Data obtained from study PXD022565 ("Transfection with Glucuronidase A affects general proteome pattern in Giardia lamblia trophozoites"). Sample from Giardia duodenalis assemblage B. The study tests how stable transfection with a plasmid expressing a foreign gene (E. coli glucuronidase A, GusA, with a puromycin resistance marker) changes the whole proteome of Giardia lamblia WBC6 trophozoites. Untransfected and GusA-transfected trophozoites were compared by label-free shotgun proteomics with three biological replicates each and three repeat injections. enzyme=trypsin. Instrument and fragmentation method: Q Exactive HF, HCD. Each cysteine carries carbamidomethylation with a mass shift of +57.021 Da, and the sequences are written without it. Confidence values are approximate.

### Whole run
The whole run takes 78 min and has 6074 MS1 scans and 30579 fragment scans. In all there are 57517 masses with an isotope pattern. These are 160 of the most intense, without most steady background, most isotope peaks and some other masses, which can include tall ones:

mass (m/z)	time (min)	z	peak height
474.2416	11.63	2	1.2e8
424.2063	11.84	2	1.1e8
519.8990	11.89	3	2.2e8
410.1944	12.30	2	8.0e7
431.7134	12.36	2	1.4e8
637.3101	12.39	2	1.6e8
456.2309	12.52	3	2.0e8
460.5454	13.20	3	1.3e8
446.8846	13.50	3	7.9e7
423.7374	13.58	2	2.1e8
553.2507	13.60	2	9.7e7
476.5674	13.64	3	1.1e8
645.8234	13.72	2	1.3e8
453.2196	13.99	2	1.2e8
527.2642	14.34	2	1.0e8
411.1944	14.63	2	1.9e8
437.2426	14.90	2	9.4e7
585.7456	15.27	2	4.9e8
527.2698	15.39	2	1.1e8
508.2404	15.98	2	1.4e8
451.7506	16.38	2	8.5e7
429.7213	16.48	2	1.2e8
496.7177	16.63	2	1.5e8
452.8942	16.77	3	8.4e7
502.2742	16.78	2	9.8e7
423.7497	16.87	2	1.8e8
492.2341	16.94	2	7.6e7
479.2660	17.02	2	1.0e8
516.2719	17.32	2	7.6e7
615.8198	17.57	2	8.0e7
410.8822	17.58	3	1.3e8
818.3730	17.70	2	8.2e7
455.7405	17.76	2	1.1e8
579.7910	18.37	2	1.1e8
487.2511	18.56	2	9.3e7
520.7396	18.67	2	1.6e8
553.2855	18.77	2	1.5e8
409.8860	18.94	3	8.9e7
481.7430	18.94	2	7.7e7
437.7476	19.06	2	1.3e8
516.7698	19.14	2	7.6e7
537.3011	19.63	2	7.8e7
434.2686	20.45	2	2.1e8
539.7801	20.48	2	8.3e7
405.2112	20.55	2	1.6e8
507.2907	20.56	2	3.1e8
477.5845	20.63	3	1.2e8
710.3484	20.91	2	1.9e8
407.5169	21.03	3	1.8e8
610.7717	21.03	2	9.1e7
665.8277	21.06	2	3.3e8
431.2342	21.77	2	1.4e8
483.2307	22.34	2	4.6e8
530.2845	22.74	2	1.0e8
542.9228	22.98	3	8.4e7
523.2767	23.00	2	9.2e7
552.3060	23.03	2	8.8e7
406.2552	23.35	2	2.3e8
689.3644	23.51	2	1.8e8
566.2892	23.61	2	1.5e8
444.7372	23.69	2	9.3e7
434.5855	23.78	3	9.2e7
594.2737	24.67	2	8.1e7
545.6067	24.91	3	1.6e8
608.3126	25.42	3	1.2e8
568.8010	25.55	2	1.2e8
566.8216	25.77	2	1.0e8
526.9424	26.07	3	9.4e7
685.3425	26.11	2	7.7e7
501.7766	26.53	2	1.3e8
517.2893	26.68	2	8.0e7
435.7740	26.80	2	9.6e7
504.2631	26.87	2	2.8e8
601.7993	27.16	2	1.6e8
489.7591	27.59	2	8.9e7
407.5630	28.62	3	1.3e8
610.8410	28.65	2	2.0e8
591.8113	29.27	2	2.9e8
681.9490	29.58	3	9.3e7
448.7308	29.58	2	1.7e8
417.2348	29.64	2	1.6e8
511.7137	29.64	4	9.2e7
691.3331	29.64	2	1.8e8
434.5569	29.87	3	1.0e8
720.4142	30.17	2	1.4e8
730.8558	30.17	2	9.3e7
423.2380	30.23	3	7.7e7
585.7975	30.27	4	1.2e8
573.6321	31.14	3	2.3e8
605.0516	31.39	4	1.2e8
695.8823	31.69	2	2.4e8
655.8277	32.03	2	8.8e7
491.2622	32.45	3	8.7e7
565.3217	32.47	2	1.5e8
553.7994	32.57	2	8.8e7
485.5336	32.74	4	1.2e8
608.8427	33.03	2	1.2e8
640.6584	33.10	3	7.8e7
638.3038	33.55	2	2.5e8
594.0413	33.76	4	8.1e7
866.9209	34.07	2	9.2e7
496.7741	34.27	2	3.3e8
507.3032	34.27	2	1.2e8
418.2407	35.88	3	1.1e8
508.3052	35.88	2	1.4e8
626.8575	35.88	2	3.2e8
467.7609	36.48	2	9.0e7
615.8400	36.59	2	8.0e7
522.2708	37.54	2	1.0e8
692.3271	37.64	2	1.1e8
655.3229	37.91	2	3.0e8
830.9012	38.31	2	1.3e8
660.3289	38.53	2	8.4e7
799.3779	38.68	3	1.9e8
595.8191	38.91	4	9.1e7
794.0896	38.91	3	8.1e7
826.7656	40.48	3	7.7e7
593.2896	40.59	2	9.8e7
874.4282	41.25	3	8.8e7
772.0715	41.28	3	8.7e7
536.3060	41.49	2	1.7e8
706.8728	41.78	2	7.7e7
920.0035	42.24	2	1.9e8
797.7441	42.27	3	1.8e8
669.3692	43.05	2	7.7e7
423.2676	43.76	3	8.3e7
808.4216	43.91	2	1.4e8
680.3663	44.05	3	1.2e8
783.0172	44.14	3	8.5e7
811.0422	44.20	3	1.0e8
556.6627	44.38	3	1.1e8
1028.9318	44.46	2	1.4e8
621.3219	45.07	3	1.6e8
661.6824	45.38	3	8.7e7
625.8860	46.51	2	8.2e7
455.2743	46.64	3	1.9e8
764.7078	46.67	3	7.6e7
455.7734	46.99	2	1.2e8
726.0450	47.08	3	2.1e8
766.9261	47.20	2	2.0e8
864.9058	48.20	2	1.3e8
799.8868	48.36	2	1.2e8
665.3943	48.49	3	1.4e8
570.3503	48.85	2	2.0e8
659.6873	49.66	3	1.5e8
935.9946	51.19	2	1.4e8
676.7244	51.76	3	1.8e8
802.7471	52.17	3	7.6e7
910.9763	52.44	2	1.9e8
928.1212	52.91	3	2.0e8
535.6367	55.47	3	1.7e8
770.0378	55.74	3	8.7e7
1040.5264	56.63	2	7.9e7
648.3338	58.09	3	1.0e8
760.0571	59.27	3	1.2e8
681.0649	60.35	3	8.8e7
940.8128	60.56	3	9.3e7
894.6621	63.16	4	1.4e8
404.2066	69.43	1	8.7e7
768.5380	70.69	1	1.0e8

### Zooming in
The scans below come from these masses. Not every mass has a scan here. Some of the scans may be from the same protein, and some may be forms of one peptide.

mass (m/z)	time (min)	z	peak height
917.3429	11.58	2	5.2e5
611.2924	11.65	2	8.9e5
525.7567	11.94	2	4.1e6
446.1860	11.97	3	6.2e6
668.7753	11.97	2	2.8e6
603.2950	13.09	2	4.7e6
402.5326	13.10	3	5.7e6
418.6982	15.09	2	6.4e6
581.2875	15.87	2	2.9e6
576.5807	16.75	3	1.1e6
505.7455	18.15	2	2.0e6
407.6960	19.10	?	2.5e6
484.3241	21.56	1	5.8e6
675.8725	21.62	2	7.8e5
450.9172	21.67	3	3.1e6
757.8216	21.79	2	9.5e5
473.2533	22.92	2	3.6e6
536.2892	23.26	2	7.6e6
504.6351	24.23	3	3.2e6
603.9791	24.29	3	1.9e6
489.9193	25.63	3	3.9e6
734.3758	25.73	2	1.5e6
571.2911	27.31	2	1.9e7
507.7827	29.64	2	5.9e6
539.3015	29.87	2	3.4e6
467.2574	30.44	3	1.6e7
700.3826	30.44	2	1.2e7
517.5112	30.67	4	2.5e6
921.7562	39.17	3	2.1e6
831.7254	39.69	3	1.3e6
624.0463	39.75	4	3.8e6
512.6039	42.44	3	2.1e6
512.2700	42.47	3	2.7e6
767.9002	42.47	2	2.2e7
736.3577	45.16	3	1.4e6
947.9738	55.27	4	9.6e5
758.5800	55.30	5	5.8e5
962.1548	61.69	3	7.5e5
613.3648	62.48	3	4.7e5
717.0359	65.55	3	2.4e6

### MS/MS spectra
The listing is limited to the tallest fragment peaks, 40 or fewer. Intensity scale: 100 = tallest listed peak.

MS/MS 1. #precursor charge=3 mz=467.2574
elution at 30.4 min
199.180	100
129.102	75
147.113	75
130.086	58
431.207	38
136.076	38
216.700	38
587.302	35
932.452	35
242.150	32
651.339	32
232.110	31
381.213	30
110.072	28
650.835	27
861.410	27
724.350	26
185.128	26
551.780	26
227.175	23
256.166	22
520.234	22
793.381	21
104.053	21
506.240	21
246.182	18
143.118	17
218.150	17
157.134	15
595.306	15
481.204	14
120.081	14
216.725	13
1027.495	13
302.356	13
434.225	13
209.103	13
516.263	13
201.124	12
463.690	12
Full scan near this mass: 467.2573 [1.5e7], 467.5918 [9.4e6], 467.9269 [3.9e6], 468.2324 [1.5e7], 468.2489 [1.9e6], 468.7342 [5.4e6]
Proposed sequence: ILAAVAHEVDYAK
Reliability: 0.99
Not ruled out: -
Ion assignments:
ion	m/z
H immonium	110.072
y1-H2O	129.102
y1-NH3	130.086
Y immonium	136.076
y1	147.113
int LA-CO	157.134
int LA	185.128
a2	199.180
y2-NH3	201.124
int AH	209.103
y2	218.150
b2	227.175
int AAV	242.150
int LAA	256.166
y3	381.213
y7++	431.207
int HEVD	481.204
y9++	516.263
y10++	551.780
y11++	587.302
y5	595.306
y6	724.350
y7	861.410
y8	932.452

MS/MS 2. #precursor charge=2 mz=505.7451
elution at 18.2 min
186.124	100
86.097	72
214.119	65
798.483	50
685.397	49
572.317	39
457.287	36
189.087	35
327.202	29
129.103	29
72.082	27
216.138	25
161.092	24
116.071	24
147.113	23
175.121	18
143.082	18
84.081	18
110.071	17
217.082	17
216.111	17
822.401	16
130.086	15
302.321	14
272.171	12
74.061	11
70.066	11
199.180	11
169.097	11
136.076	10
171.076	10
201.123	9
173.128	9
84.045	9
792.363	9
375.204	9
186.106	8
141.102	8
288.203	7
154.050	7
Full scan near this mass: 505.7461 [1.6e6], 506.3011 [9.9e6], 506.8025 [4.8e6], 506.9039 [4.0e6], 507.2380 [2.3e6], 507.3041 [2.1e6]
Proposed sequence: STSSEMGALK
Reliability: 0.60
Not ruled out: -
Ion assignments:
ion	m/z
T immonium	74.061
E-H2O immonium	84.045
K-NH3 immonium	84.081
L/I immonium	86.097
y1-H2O	129.103
y1-NH3	130.086
y1	147.113
a2	161.092
b2-H2O	171.076
b2	189.087
y8	822.401
Probably co-isolated: NVLIDGKPR, charge 2, m/z 506.30; its peaks: y1 175.121, b2 214.119, y2 272.171, b3 327.202, y4 457.287, y5 572.317, y6 685.397, y7 798.483

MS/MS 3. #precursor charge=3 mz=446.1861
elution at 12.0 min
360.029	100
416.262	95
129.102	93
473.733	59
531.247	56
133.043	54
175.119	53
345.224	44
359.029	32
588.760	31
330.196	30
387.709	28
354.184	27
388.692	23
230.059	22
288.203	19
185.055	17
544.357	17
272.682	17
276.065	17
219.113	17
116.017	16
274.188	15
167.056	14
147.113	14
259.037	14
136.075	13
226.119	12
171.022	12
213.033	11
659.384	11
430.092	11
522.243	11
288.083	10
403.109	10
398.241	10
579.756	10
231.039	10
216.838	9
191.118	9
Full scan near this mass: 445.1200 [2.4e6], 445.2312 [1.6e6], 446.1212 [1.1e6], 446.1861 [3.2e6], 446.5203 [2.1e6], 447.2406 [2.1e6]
Proposed sequence: CDDGDDDKAAVR
Reliability: 0.99
Not ruled out: -
Ion assignments:
ion	m/z
a1	133.043
y1	175.119
y5++	272.682
y2	274.188
b2	276.065
int DDG	288.083
y6++	330.196
y3	345.224
y7++	387.709
int DDGD	403.109
y4	416.262
y9++	473.733
y10-H2O++	522.243
y10++	531.247
y5	544.357
y11-H2O++	579.756
y11++	588.760
y6	659.384

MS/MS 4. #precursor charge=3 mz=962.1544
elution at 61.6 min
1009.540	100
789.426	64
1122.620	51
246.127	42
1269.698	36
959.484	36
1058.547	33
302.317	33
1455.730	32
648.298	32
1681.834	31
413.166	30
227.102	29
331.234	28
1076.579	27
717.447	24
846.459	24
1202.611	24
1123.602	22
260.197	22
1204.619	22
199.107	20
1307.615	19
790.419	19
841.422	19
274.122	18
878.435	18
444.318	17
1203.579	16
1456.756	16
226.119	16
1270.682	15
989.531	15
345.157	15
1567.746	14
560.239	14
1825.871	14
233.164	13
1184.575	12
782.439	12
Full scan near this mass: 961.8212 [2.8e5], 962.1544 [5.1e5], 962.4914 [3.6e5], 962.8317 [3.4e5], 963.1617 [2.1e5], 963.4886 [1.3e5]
Proposed sequence: FEKQDPTLVGSPEGEFIYECLLALK at M+1
Reliability: 0.90
Not ruled out: -
Ion assignments:
ion	m/z
int PT	199.107
int PE	227.102
int CL-CO	246.127
y2	260.197
int CL	274.122
y3	331.234
int PEGE	413.166
y4	444.318
b5	648.298
y6	717.447
y14++	841.422
y7	846.459
b8	959.484
y8	1009.540
b9	1058.547
y9	1122.620
b11-H2O	1184.575
b11	1202.611
y10	1269.698
y12	1455.730
y13-NH3	1567.746
y14	1681.834
y16	1825.871

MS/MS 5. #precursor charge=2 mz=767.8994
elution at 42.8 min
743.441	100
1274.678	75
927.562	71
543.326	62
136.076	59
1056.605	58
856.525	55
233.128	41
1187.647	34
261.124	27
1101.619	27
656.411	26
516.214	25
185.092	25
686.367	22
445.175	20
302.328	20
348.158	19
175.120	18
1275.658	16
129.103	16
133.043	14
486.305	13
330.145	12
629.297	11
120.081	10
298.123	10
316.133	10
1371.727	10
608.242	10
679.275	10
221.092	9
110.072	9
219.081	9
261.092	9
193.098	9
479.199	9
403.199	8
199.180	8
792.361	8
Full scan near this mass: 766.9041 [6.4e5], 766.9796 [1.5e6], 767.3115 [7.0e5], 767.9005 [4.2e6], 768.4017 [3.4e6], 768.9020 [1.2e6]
Proposed sequence: YPSMEAISIGPTIR
Reliability: 0.99
Not ruled out: -
Ion assignments:
ion	m/z
Y immonium	136.076
y1	175.120
int PS	185.092
int SM	219.081
a2	233.128
int ME	261.092
b2	261.124
int PSM-H2O	298.123
int PSM	316.133
b3-H2O	330.145
b3	348.158
int PSME	445.175
b4	479.199
y4	486.305
int PSMEA	516.214
y5	543.326
b5	608.242
int PSMEAI	629.297
y6	656.411
b6	679.275
y13++	686.367
y7	743.441
b7	792.361
y8	856.525
y9	927.562
y10	1056.605
y11	1187.647
y12	1274.678
y13	1371.727

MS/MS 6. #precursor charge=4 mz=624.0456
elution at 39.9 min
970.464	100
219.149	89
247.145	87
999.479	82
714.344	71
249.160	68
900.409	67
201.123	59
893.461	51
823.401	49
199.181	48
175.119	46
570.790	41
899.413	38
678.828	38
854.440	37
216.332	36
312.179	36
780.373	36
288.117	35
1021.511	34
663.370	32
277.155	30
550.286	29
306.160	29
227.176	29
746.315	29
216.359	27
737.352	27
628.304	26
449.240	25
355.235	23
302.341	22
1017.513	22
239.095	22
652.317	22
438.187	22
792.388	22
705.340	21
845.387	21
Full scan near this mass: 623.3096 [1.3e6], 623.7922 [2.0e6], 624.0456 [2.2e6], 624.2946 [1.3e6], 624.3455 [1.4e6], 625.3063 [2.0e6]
Proposed sequence: IYSANTGDSGVATDAVFCLTHHR at M+1
Reliability: 0.95
Not ruled out: -
Ion assignments:
ion	m/z
y1	175.119
a2	249.160
b2	277.155
int ATD	288.117
y2	312.179
y3	449.240
y4	550.286
y9++	570.790
y10++	628.304
y5	663.370
y11++	678.828
y12-H2O++	705.340
y12++	714.344
y14++	792.388
y6	823.401
y7	970.464

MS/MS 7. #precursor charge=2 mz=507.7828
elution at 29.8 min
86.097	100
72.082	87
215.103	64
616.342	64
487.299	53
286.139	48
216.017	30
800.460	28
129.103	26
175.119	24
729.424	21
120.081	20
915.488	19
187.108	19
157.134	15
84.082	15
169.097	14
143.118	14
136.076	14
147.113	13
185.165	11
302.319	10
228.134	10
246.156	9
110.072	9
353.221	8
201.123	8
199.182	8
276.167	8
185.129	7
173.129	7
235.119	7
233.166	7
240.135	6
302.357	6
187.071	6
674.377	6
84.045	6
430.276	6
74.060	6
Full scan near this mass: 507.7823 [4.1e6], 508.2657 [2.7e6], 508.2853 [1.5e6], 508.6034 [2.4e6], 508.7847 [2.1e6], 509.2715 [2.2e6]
Proposed sequence: VDALEGALAR
Reliability: 0.99
Not ruled out: -
Protein: Chromosome segregation protein SMC (QR46_1503, A0A132NWL1)
Ion assignments:
ion	m/z
V immonium	72.082
E-H2O immonium	84.045
L/I immonium	86.097
int AL-CO	157.134
y1	175.119
int AL	185.129
int DA	187.071
a2	187.108
b2	215.103
y2	246.156
b3	286.139
y4	430.276
y5	487.299
y6	616.342
y7	729.424
y8	800.460
y9	915.488

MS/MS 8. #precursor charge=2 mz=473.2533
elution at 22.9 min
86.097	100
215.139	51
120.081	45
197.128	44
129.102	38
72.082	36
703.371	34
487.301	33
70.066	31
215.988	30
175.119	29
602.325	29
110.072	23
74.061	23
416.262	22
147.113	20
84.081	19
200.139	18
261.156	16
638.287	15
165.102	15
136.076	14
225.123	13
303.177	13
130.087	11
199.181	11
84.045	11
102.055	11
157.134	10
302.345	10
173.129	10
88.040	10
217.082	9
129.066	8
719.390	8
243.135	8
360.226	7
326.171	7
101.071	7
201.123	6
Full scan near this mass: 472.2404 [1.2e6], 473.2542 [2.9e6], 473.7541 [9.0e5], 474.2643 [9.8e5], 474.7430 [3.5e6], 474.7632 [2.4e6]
Proposed sequence: ELTDALQR
Reliability: 0.99
Not ruled out: -
Ion assignments:
ion	m/z
T immonium	74.061
E-H2O immonium	84.045
L/I immonium	86.097
D immonium	88.040
Q immonium	101.071
a1	102.055
y1	175.119
a2	215.139
int TD	217.082
b2-H2O	225.123
b2	243.135
y2	303.177
b3-H2O	326.171
y3	416.262
y4	487.301
y5	602.325
y6	703.371

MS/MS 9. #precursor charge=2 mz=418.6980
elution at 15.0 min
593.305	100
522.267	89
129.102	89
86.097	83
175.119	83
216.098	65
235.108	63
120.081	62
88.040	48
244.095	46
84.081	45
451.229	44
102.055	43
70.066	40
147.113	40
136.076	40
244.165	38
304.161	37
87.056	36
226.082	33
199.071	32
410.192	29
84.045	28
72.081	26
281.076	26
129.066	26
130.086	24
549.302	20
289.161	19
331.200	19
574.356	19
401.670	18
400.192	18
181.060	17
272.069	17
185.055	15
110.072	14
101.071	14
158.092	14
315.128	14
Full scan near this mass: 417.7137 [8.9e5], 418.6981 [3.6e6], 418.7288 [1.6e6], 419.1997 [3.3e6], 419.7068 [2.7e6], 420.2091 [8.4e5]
Proposed sequence: NEAAFER
Reliability: 0.99
Not ruled out: -
Protein: Chromosome segregation protein SMC (QR46_1503, A0A132NWL1)
Ion assignments:
ion	m/z
E-H2O immonium	84.045
a1	87.056
E immonium	102.055
F immonium	120.081
y1-NH3	158.092
y1	175.119
a2	216.098
b2-H2O	226.082
b2	244.095
y2	304.161
b3	315.128
y3	451.229
y4	522.267
y5	593.305

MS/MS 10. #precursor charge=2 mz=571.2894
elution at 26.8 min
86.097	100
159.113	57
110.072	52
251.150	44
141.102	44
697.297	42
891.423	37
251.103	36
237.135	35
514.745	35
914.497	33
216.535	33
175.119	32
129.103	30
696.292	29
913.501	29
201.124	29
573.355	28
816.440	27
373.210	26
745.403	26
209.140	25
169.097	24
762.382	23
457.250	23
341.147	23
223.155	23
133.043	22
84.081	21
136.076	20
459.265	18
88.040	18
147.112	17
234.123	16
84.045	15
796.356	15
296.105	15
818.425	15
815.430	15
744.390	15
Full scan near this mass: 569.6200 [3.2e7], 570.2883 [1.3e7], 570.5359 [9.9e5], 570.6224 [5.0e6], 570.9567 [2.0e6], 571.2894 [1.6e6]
Proposed sequence: LHEVEDLMR
Reliability: 0.99
Not ruled out: -
Protein: Chromosome segregation protein SMC (QR46_1503, A0A132NWL1)
Ion assignments:
ion	m/z
E-H2O immonium	84.045
L/I immonium	86.097
D immonium	88.040
H immonium	110.072
y1	175.119
a2	223.155
b2	251.150
y8++	514.745
y6	762.382
y7	891.423

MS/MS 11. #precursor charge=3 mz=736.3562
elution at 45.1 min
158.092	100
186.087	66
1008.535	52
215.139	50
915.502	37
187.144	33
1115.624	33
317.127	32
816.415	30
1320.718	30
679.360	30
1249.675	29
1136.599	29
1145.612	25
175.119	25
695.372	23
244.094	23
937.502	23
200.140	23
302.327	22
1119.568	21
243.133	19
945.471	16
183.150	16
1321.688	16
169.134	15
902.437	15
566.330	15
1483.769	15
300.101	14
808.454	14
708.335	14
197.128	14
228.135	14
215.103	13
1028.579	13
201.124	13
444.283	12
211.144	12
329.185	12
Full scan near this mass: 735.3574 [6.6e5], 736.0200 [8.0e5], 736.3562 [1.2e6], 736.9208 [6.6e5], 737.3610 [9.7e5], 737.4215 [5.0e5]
Proposed sequence: NAMGADYYALQAEIEQYKK at M+1
Reliability: 0.99
Not ruled out: -
Ion assignments:
ion	m/z
a2	158.092
b2	186.087
int EI-CO	215.139
int EI	243.133
int GAD	244.094
b3-NH3	300.101
b3	317.127
y4	566.330
y5	695.372
y6	808.454
y7	937.502
y16++	945.471
y8	1008.535
y9-NH3	1119.568
y9	1136.599
y10	1249.675
y11	1320.718
y12	1483.769

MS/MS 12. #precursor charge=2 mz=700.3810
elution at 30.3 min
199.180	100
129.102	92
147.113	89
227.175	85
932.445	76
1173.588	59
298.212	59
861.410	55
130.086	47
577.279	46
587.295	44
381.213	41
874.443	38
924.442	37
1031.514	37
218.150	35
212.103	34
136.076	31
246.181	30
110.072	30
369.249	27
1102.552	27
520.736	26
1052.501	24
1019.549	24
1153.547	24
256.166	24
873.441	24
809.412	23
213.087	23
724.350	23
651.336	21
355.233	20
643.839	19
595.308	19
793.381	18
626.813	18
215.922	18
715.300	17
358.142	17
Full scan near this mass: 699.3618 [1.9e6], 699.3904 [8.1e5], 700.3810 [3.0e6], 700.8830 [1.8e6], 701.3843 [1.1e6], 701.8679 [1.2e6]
Same neutral mass as scan 1, in a different charge state and at about the same time. Shared peaks include scan 1's y1, y2, y3, y5, y6, y7, y8 and y11++.
Proposed sequence: ILAAVAHEVDYAK
Reliability: 0.99
Not ruled out: -
Ion assignments:
ion	m/z
H immonium	110.072
y1-H2O	129.102
y1-NH3	130.086
Y immonium	136.076
y1	147.113
a2	199.180
y2	218.150
b2	227.175
int LAA	256.166
b3	298.212
int LAAV	355.233
b4	369.249
y3	381.213
y11++	587.295
y5	595.308
y12++	643.839
y6	724.350
y7	861.410
y8	932.445
b10	1019.549
y9	1031.514
y10	1102.552
y11	1173.588

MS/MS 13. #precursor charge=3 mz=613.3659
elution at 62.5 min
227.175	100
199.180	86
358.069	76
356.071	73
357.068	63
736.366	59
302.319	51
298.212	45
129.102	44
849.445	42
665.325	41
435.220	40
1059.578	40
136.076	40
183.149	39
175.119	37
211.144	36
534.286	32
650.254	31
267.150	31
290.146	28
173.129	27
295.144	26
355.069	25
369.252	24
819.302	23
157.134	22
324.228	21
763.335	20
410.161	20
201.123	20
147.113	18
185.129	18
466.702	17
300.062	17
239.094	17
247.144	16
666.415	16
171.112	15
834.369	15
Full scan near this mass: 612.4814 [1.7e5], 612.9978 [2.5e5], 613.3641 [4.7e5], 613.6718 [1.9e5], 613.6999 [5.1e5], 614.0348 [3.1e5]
Proposed sequence: LLAIAPSLPIIAMVGGSSK
Reliability: 0.99
Not ruled out: -
Ion assignments:
ion	m/z
y1-H2O	129.102
y1	147.113
a2	199.180
b2	227.175
b3	298.212
int LPI	324.228
y5	435.220
y6	534.286
y7	665.325
b7	666.415
y8	736.366
y9	849.445
y11	1059.578

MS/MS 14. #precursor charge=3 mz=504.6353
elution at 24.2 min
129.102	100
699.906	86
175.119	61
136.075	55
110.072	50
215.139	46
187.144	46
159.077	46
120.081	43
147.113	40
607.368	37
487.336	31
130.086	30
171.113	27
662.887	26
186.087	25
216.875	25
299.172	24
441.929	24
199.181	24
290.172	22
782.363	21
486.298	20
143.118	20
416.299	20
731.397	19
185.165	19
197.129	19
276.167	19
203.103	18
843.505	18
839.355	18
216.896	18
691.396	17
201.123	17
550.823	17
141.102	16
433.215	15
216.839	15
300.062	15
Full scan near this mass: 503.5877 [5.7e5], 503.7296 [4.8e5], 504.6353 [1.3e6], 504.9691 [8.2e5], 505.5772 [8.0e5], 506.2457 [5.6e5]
Proposed sequence: LGQLEKENLALRK
Reliability: 0.99
Not ruled out: -
Protein: Chromosome segregation protein SMC (QR46_1503, A0A132NWL1)
Ion assignments:
ion	m/z
y1-H2O	129.102
y1-NH3	130.086
a2	143.118
y1	147.113
b2	171.113
b3	299.172
y3	416.299
y4	487.336
y9++	550.823
y10++	607.368
y11-NH3++	662.887
y12-NH3++	691.396
y12++	699.906
y7	843.505

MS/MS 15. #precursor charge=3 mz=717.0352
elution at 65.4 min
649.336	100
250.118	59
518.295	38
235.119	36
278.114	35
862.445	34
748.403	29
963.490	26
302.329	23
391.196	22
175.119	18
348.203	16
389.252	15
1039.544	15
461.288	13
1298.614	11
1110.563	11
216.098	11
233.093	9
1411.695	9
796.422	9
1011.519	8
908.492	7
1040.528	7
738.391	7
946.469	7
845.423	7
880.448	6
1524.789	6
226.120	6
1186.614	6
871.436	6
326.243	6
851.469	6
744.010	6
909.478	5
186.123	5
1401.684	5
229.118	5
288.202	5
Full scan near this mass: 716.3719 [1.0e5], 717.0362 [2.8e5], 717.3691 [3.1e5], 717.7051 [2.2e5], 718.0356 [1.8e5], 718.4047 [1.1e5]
Proposed sequence: NYIPHILGMFTNVMETLR
Reliability: 0.99
Not ruled out: -
Ion assignments:
ion	m/z
y1	175.119
y3-H2O++	186.123
int TN	216.098
int PH	235.119
a2	250.118
b2	278.114
y2	288.202
int IPH	348.203
y3	389.252
b3	391.196
int IPHI	461.288
y4	518.295
y5	649.336
b6	738.391
y6	748.403
y7-NH3	845.423
b7	851.469
y7	862.445
y15-NH3++	871.436
b8	908.492
y8-NH3	946.469
y8	963.490
b9	1039.544
y9	1110.563
b10	1186.614
y11	1298.614
b12	1401.684
y12	1411.695
y13	1524.789

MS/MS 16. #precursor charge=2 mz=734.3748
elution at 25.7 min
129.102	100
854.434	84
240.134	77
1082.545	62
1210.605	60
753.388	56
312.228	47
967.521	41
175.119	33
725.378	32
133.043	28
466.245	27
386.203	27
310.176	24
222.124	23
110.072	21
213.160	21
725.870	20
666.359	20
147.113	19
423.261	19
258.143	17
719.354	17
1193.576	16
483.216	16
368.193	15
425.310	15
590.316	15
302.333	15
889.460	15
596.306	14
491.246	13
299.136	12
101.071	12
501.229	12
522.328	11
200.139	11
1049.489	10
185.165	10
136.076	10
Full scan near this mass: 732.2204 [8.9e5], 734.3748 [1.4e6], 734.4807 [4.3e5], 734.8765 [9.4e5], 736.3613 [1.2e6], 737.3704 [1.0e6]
Proposed sequence: EKQDLTSSIGAYR
Reliability: 0.99
Not ruled out: -
Protein: Chromosome segregation protein SMC (QR46_1503, A0A132NWL1)
Ion assignments:
ion	m/z
Q immonium	101.071
Y immonium	136.076
y1	175.119
b2-H2O	240.134
b2	258.143
b3-H2O	368.193
b3	386.203
y4	466.245
b4-H2O	483.216
b4	501.229
b5-H2O	596.306
y6	666.359
y7	753.388
y8	854.434
y9	967.521
y10	1082.545
y11-NH3	1193.576
y11	1210.605

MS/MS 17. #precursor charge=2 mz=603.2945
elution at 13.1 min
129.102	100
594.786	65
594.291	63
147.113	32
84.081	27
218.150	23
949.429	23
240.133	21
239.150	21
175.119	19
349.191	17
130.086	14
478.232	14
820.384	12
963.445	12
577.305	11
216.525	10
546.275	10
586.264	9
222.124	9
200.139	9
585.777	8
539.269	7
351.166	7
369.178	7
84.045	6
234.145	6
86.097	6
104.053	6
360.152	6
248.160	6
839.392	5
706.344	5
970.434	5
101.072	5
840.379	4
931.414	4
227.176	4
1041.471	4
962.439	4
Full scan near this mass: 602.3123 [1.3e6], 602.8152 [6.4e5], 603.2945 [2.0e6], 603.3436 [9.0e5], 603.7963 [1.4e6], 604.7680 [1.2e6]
Proposed sequence: QKENEVEMAK
Reliability: 0.99
Not ruled out: -
Protein: Chromosome segregation protein SMC (QR46_1503, A0A132NWL1)
Ion assignments:
ion	m/z
E-H2O immonium	84.045
K-NH3 immonium	84.081
a1	101.072
M immonium	104.053
y1-H2O	129.102
y1-NH3	130.086
y1	147.113
y2-H2O	200.139
y2	218.150
b2-H2O	239.150
b2-NH3	240.133
y3	349.191
b3-NH3	369.178
y4	478.232
y9++	539.269
y5	577.305
p-H2O++	594.291
p-NH3++	594.786
y6	706.344
y7	820.384
b7-H2O	839.392
b7-NH3	840.379
y8-H2O	931.414
y8	949.429
b8-H2O	970.434
b9-H2O	1041.471

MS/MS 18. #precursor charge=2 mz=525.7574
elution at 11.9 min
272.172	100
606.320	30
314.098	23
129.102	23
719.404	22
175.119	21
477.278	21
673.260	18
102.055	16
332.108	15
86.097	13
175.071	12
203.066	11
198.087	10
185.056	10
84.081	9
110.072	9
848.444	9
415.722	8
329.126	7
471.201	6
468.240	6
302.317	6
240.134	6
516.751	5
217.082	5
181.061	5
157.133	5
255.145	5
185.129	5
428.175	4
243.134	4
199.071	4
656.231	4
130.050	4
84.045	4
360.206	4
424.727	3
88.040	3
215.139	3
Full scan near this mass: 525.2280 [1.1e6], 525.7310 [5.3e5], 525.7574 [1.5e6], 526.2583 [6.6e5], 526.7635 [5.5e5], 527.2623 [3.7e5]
Proposed sequence: DSELESSKR
Reliability: 0.99
Not ruled out: -
Protein: Chromosome segregation protein SMC (QR46_1503, A0A132NWL1)
Ion assignments:
ion	m/z
E-H2O immonium	84.045
K-NH3 immonium	84.081
L/I immonium	86.097
a1	88.040
E immonium	102.055
a2	175.071
y1	175.119
b2-H2O	185.056
int SE-H2O	199.071
b2	203.066
int EL-CO	215.139
int SE	217.082
int EL	243.134
b3-H2O	314.098
b3	332.108
y6++	360.206
y7-H2O++	415.722
y7++	424.727
y8++	468.240
y4	477.278
p-H2O++	516.751
y5	606.320
y6	719.404
y7	848.444

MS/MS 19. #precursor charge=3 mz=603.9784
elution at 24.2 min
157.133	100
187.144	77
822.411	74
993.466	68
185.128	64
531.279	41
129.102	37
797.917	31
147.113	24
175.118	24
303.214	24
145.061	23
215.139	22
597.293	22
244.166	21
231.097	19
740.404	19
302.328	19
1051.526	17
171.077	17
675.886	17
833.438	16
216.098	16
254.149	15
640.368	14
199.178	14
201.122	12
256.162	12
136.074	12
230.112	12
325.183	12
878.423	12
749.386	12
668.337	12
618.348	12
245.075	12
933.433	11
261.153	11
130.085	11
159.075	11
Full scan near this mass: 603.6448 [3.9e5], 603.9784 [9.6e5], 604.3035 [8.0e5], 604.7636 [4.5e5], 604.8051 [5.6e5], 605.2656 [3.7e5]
Proposed sequence: SGADEASGLRGQVAHLNK
Reliability: 0.90
Not ruled out: -
Ion assignments:
ion	m/z
y1-H2O	129.102
y1-NH3	130.085
b2	145.061
y1	147.113
b3	216.098
y2	261.153
y12++	640.368
y13++	675.886
y14++	740.404
y15++	797.917
y16++	833.438

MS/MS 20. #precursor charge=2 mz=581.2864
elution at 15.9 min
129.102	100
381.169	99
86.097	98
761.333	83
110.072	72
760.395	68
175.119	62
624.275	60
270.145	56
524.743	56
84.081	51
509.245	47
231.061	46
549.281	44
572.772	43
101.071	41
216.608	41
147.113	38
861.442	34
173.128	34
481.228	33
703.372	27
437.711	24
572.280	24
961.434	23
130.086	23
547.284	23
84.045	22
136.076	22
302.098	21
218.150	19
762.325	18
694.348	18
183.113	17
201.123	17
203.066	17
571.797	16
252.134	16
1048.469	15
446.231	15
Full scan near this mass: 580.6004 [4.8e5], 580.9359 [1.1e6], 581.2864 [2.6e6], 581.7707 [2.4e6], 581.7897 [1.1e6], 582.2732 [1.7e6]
Proposed sequence: LSSLHDNGYR
Reliability: 0.99
Not ruled out: -
Protein: Chromosome segregation protein SMC (QR46_1503, A0A132NWL1)
Ion assignments:
ion	m/z
L/I immonium	86.097
H immonium	110.072
Y immonium	136.076
a2	173.128
y1	175.119
b2-H2O	183.113
b2	201.123
b3-H2O	270.145
y6++	381.169
y7++	437.711
y8++	481.228
y4	509.245
y9++	524.743
p-H2O++	572.280
p-NH3++	572.772
y5	624.275
y6	761.333
y9	1048.469
Probably co-isolated: DDATGSEQALR, charge 2, m/z 581.77; its peaks: b2 231.061, b3 302.098, y6 703.372, y7 760.395, y8 861.442

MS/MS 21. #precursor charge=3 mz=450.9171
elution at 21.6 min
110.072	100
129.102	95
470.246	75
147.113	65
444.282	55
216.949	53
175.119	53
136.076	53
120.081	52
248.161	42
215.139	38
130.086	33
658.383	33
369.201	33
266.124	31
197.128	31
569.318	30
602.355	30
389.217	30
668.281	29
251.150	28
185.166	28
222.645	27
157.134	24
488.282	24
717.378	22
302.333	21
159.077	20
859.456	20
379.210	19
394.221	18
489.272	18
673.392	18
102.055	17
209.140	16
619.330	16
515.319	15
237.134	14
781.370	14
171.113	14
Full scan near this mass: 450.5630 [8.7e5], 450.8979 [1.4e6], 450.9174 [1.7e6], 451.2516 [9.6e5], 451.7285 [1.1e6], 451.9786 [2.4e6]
Proposed sequence: LGAHLGEASAPVTK
Reliability: 0.99
Not ruled out: -
Ion assignments:
ion	m/z
E immonium	102.055
H immonium	110.072
y1-H2O	129.102
y1-NH3	130.086
y1	147.113
b2	171.113
y4++	222.645
y2	248.161
int GAH	266.124
b4	379.210
y4	444.282
y5	515.319
y6	602.355
y13++	619.330
y7	673.392
y9	859.456

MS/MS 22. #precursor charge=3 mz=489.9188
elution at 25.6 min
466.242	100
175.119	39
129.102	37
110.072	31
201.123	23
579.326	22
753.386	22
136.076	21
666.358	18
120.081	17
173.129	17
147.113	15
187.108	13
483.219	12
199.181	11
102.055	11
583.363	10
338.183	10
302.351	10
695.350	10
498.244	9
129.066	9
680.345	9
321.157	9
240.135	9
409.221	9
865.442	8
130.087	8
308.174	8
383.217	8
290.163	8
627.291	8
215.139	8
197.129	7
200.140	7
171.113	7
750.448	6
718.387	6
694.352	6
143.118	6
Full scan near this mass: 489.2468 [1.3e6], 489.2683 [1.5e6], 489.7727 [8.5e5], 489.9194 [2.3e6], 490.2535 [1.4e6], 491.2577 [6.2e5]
The same neutral mass as scan 16, at another charge and at about the same time. Recurring here: scan 16's y1, y4, y6 and y7.
Proposed sequence: EKQDLTSSIGAYR
Reliability: 0.99
Not ruled out: -
Protein: Chromosome segregation protein SMC (QR46_1503, A0A132NWL1)
Ion assignments:
ion	m/z
a1	102.055
int GA	129.066
Y immonium	136.076
int IG-CO	143.118
int IG	171.113
int SI-CO	173.129
y1	175.119
int LT-H2O	197.129
int SI	201.123
int LT	215.139
b2-H2O	240.135
y5++	290.163
y2-NH3	321.157
y2	338.183
y3	409.221
y4	466.242
b4-H2O	483.219
y5	579.326
y6	666.358
y7	753.386

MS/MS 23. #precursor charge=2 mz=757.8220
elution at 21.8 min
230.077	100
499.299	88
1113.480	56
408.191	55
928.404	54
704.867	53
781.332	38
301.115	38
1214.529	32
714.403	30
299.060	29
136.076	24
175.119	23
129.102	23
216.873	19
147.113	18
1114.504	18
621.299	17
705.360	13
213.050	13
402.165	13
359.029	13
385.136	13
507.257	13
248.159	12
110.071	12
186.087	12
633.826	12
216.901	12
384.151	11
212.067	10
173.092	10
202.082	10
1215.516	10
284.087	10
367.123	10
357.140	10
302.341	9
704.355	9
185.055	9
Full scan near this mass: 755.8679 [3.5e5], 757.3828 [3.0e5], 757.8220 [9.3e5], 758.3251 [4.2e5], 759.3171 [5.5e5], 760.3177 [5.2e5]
Proposed sequence: DNATGQFCNVCTK
Reliability: 0.99
Not ruled out: -
Ion assignments:
ion	m/z
y1-H2O	129.102
y1	147.113
int AT	173.092
int NA	186.087
a2	202.082
b2-H2O	212.067
b2-NH3	213.050
b2	230.077
y2	248.159
b3-NH3	284.087
b3	301.115
b4-H2O	384.151
b4-NH3	385.136
b4	402.165
y3	408.191
y4	507.257
y5	621.299
y6	781.332
y7	928.404
y9	1113.480
y10	1214.529

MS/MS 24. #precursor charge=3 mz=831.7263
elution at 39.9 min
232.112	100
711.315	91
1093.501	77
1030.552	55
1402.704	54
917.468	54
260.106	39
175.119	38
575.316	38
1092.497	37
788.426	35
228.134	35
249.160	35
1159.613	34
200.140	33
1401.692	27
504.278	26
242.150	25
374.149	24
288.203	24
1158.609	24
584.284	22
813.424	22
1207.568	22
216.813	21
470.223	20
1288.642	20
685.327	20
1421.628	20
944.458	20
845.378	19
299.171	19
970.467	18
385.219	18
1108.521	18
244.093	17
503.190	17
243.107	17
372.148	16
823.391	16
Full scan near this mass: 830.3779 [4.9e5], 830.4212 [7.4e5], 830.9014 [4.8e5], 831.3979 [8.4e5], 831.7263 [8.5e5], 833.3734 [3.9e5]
Proposed sequence: IYSANTGDSGVATDAVFCLTHHR at M+1
Reliability: 0.60
Not ruled out: -
Ion assignments:
ion	m/z
y1	175.119
a2	249.160
y6	823.391
y7	970.467
y21++	1108.521

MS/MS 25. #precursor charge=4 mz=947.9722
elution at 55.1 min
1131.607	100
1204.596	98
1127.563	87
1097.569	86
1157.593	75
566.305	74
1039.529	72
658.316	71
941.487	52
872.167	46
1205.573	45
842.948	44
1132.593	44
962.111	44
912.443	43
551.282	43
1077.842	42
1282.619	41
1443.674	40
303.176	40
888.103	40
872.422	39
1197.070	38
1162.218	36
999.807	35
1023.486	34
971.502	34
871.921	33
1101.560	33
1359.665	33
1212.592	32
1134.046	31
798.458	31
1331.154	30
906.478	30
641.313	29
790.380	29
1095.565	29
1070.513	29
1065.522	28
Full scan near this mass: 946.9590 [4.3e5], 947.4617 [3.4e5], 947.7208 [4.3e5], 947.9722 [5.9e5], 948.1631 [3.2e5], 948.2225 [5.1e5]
Proposed sequence: KHNVLSFDWPGVGGTDPSRNDIYTPQELLGFAEK at M+1
Reliability: 0.90
Not ruled out: -
Ion assignments:
ion	m/z
y5	551.282
y10++	566.305
b11++	641.313
y8	906.478
b8	941.487
y18++	1039.529
b9	1127.563
y10	1131.607
b22++	1197.070
y22++	1204.596
y24++	1282.619
y25++	1331.154

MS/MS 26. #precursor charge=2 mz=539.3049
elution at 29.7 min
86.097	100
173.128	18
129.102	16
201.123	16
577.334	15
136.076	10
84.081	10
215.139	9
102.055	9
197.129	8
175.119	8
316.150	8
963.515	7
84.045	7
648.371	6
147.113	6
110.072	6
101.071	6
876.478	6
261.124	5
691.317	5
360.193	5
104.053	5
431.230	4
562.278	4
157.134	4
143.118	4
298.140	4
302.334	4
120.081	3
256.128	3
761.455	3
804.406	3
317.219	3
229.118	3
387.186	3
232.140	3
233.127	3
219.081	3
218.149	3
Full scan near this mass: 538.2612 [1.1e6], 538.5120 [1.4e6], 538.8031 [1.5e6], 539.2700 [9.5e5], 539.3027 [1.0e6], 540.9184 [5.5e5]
Proposed sequence: ISDLAPYVAK at M+1
Reliability: 0.99
Not ruled out: -
Ion assignments:
ion	m/z
K-NH3 immonium	84.081
L/I immonium	86.097
y1-H2O	129.102
Y immonium	136.076
y1	147.113
a2	173.128
b2	201.123
y2	218.149
int DL	229.118
int PY-CO	233.127
int PY	261.124
b3-H2O	298.140
b3	316.150
y3	317.219
int PYV	360.193
int SDLA	387.186
int APYV	431.230
y5	577.334
y6	648.371
y7	761.455
y8	876.478
y9	963.515

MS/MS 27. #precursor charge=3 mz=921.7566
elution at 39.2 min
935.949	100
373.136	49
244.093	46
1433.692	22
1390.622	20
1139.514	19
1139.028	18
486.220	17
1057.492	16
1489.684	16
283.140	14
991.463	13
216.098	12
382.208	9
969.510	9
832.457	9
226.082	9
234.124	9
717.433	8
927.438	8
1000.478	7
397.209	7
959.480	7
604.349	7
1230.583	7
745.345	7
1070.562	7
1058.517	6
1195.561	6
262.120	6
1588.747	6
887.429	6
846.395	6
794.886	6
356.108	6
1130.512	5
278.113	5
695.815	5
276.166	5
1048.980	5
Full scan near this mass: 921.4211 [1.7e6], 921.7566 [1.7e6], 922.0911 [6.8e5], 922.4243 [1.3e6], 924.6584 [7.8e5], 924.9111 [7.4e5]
Proposed sequence: NEELYNEPGQVVCCTHDLSQITR at M+1
Reliability: 0.99
Not ruled out: -
Ion assignments:
ion	m/z
a2	216.098
b2-H2O	226.082
b2	244.093
y2	276.166
int YN	278.113
int PGQ	283.140
b3-NH3	356.108
b3	373.136
int PGQV	382.208
b4	486.220
y5	604.349
y11++	695.815
y6	717.433
y12++	745.345
y13++	794.886
y7	832.457
y15++	887.429
y16-NH3++	927.438
y16++	935.949
y8	969.510
y17-H2O++	991.463
y17++	1000.478
y18-NH3++	1048.980
y18++	1057.492
y9	1070.562
y19-NH3++	1130.512
y19++	1139.028
y20++	1195.561
y10	1230.583
y11	1390.622
y12	1489.684
y13	1588.747

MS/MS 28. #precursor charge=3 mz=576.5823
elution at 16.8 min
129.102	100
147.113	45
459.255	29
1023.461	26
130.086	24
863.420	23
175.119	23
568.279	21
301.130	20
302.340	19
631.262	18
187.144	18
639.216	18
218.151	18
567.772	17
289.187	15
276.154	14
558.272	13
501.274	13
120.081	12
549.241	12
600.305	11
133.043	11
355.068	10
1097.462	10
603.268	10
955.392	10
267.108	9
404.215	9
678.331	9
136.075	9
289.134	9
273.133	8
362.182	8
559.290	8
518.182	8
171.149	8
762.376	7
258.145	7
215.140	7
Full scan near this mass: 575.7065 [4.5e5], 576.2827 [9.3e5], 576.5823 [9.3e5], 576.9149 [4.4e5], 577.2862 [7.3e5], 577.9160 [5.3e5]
Proposed sequence: HYCGIPECHDPNTK
Reliability: 0.90
Not ruled out: -
Ion assignments:
ion	m/z
y1-H2O	129.102
y1-NH3	130.086
C(cam) immonium	133.043
Y immonium	136.075
y1	147.113
a2	273.133
b2	301.130
y4	459.255
b4	518.182
y9++	549.241
a5	603.268
b5	631.262
int PECHD	639.216
y9	1097.462

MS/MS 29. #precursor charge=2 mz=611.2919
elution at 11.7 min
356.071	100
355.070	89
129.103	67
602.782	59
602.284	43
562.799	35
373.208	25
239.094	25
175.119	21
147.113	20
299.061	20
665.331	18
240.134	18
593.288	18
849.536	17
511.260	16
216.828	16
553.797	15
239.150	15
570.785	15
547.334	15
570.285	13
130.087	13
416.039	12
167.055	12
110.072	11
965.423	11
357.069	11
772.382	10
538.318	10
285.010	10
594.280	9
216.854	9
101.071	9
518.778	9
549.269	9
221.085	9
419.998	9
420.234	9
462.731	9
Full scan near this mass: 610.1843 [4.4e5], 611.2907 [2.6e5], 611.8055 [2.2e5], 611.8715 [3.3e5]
Compared with scan 17, this peptide measures about 15.99 Da heavier. The peaks in common include scan 17's y1. Moved by the same mass: scan 17's y5 to 593.288, y8 to 965.423.
Proposed sequence: QKENEVEM[Oxidation]AK
Reliability: 0.90
Not ruled out: -
Protein: Chromosome segregation protein SMC (QR46_1503, A0A132NWL1)
Ion assignments:
ion	m/z
a1	101.071
y1-H2O	129.103
y1-NH3	130.087
y1	147.113
b2-H2O	239.150
b2-NH3	240.134
y5	593.288
p-H2O++	602.284
p-NH3++	602.782
y7-CH4SO	772.382
y8	965.423

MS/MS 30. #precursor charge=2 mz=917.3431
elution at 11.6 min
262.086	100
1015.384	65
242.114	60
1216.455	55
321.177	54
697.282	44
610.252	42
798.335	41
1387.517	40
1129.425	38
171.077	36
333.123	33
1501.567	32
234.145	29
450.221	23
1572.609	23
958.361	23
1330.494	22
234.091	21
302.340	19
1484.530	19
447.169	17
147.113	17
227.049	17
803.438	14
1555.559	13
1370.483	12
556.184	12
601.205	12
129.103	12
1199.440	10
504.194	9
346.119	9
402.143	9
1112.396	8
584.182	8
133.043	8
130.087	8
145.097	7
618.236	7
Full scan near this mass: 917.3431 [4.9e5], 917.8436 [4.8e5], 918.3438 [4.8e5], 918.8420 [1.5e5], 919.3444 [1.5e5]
Proposed sequence: TCANGNSNGCTSCESSK
Reliability: 0.99
Not ruled out: -
Ion assignments:
ion	m/z
y1-H2O	129.103
y1-NH3	130.087
C(cam) immonium	133.043
y1	147.113
a2	234.091
y2	234.145
b2	262.086
y3	321.177
b3	333.123
int CAN	346.119
b4	447.169
y4	450.221
b5	504.194
b6-NH3	601.205
y5	610.252
b6	618.236
y6	697.282
y7	798.335
y8	958.361
y9	1015.384
y10-NH3	1112.396
y10	1129.425
y11-NH3	1199.440
y11	1216.455
y12	1330.494
y13-NH3	1370.483
y13	1387.517
y14-NH3	1484.530
y14	1501.567
y15-NH3	1555.559
y15	1572.609

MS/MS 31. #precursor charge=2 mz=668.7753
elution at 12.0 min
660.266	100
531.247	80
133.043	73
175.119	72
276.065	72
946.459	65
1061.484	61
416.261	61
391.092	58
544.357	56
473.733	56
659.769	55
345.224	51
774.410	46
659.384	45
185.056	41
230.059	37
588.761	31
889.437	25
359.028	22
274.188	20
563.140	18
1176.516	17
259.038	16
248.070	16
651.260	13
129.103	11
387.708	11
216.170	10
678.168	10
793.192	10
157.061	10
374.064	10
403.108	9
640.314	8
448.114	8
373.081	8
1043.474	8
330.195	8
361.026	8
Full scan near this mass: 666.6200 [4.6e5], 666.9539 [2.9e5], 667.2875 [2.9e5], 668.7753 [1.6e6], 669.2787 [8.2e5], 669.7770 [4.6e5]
The same neutral mass as scan 3, at another charge and at about the same time. Recurring here: that scan's y4, y5, y6, y6++, y7++, y9++, y10++ and y11++.
Proposed sequence: CDDGDDDKAAVR
Reliability: 0.99
Not ruled out: -
Ion assignments:
ion	m/z
a1	133.043
y1	175.119
a2	248.070
y2	274.188
b2	276.065
y6++	330.195
y3	345.224
b3-H2O	373.081
y7++	387.708
b3	391.092
int DDGD	403.108
y4	416.261
b4	448.114
y9++	473.733
y10++	531.247
y5	544.357
b5	563.140
y11++	588.761
y6	659.384
p-H2O++	659.769
p-NH3++	660.266
b6	678.168
y7	774.410
b7	793.192
y8	889.437
y9	946.459
y10-H2O	1043.474
y10	1061.484
y11	1176.516

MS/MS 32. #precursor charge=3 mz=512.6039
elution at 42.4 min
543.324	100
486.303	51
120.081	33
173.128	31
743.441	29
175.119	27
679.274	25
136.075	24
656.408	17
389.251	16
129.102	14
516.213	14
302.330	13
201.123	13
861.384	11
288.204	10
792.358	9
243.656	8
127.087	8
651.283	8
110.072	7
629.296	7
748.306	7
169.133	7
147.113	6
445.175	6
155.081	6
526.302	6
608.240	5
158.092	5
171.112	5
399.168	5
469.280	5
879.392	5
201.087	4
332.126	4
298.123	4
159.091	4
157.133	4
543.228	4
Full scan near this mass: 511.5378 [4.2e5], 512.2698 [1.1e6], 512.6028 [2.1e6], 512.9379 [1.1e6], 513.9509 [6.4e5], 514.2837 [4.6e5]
Proposed sequence: YPSMEAISIGPTIR at M+1
Reliability: 0.99
Not ruled out: -
Ion assignments:
ion	m/z
int GP-CO	127.087
Y immonium	136.075
int GP	155.081
y1-NH3	158.092
int IG	171.112
int IS-CO	173.128
y1	175.119
int EA	201.087
int IS	201.123
y4++	243.656
y2	288.204
int MEA	332.126
y3	389.251
int PSME	445.175
y4-NH3	469.280
y4	486.303
int PSMEA	516.213
y5-NH3	526.302
y5	543.324
b5	608.240
int PSMEAI	629.296
a6	651.283
y6	656.408
b6	679.274
y7	743.441
b7	792.358
b8-H2O	861.384
b8	879.392

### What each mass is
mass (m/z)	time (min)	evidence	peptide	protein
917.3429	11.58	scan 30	TCANGNSNGCTSCESSK	-
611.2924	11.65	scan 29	QKENEVEM[Oxidation]AK	Chromosome segregation protein SMC (A0A132NWL1)
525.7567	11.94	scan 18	DSELESSKR	Chromosome segregation protein SMC (A0A132NWL1)
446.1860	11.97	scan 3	CDDGDDDKAAVR	-
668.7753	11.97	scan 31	CDDGDDDKAAVR	-
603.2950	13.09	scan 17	QKENEVEMAK	Chromosome segregation protein SMC (A0A132NWL1)
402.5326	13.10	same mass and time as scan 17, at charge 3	QKENEVEMAK	Chromosome segregation protein SMC (A0A132NWL1)
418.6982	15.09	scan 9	NEAAFER	Chromosome segregation protein SMC (A0A132NWL1)
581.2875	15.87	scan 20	LSSLHDNGYR	Chromosome segregation protein SMC (A0A132NWL1)
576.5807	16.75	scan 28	HYCGIPECHDPNTK	-
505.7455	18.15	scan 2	STSSEMGALK (uncertain)	-
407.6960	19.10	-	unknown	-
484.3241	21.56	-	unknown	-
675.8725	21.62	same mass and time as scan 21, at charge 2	LGAHLGEASAPVTK	-
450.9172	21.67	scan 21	LGAHLGEASAPVTK	-
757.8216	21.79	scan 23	DNATGQFCNVCTK	-
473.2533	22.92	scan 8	ELTDALQR	-
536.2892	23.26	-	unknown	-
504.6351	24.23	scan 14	LGQLEKENLALRK	Chromosome segregation protein SMC (A0A132NWL1)
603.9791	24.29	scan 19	SGADEASGLRGQVAHLNK	-
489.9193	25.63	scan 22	EKQDLTSSIGAYR	Chromosome segregation protein SMC (A0A132NWL1)
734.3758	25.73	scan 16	EKQDLTSSIGAYR	Chromosome segregation protein SMC (A0A132NWL1)
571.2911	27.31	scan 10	LHEVEDLMR	Chromosome segregation protein SMC (A0A132NWL1)
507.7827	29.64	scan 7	VDALEGALAR	Chromosome segregation protein SMC (A0A132NWL1)
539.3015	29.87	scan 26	ISDLAPYVAK at M+1	-
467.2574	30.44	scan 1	ILAAVAHEVDYAK	-
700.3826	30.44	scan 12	ILAAVAHEVDYAK	-
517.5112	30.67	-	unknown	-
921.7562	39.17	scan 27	NEELYNEPGQVVCCTHDLSQITR at M+1	-
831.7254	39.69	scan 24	IYSANTGDSGVATDAVFCLTHHR at M+1 (uncertain)	-
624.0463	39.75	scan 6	IYSANTGDSGVATDAVFCLTHHR at M+1	-
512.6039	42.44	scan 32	YPSMEAISIGPTIR at M+1	-
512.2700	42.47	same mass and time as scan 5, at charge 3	YPSMEAISIGPTIR	-
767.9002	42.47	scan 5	YPSMEAISIGPTIR	-
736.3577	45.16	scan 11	NAMGADYYALQAEIEQYKK at M+1	-
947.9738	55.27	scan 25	KHNVLSFDWPGVGGTDPSRNDIYTPQELLGFAEK at M+1	-
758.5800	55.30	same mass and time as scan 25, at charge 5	KHNVLSFDWPGVGGTDPSRNDIYTPQELLGFAEK at M+1	-
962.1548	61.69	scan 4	FEKQDPTLVGSPEGEFIYECLLALK at M+1	-
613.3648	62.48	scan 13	LLAIAPSLPIIAMVGGSSK	-
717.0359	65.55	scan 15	NYIPHILGMFTNVMETLR	-

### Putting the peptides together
- Scans 7, 9, 10, 14, 16, 17, 18, 20, 22 and 29: 8 peptides of Chromosome segregation protein SMC (QR46_1503, A0A132NWL1). These scans cover residues 25-34, 79-97, 107-116, 148-160, 222-234, 241-247 and 289-297 of its 431 residues.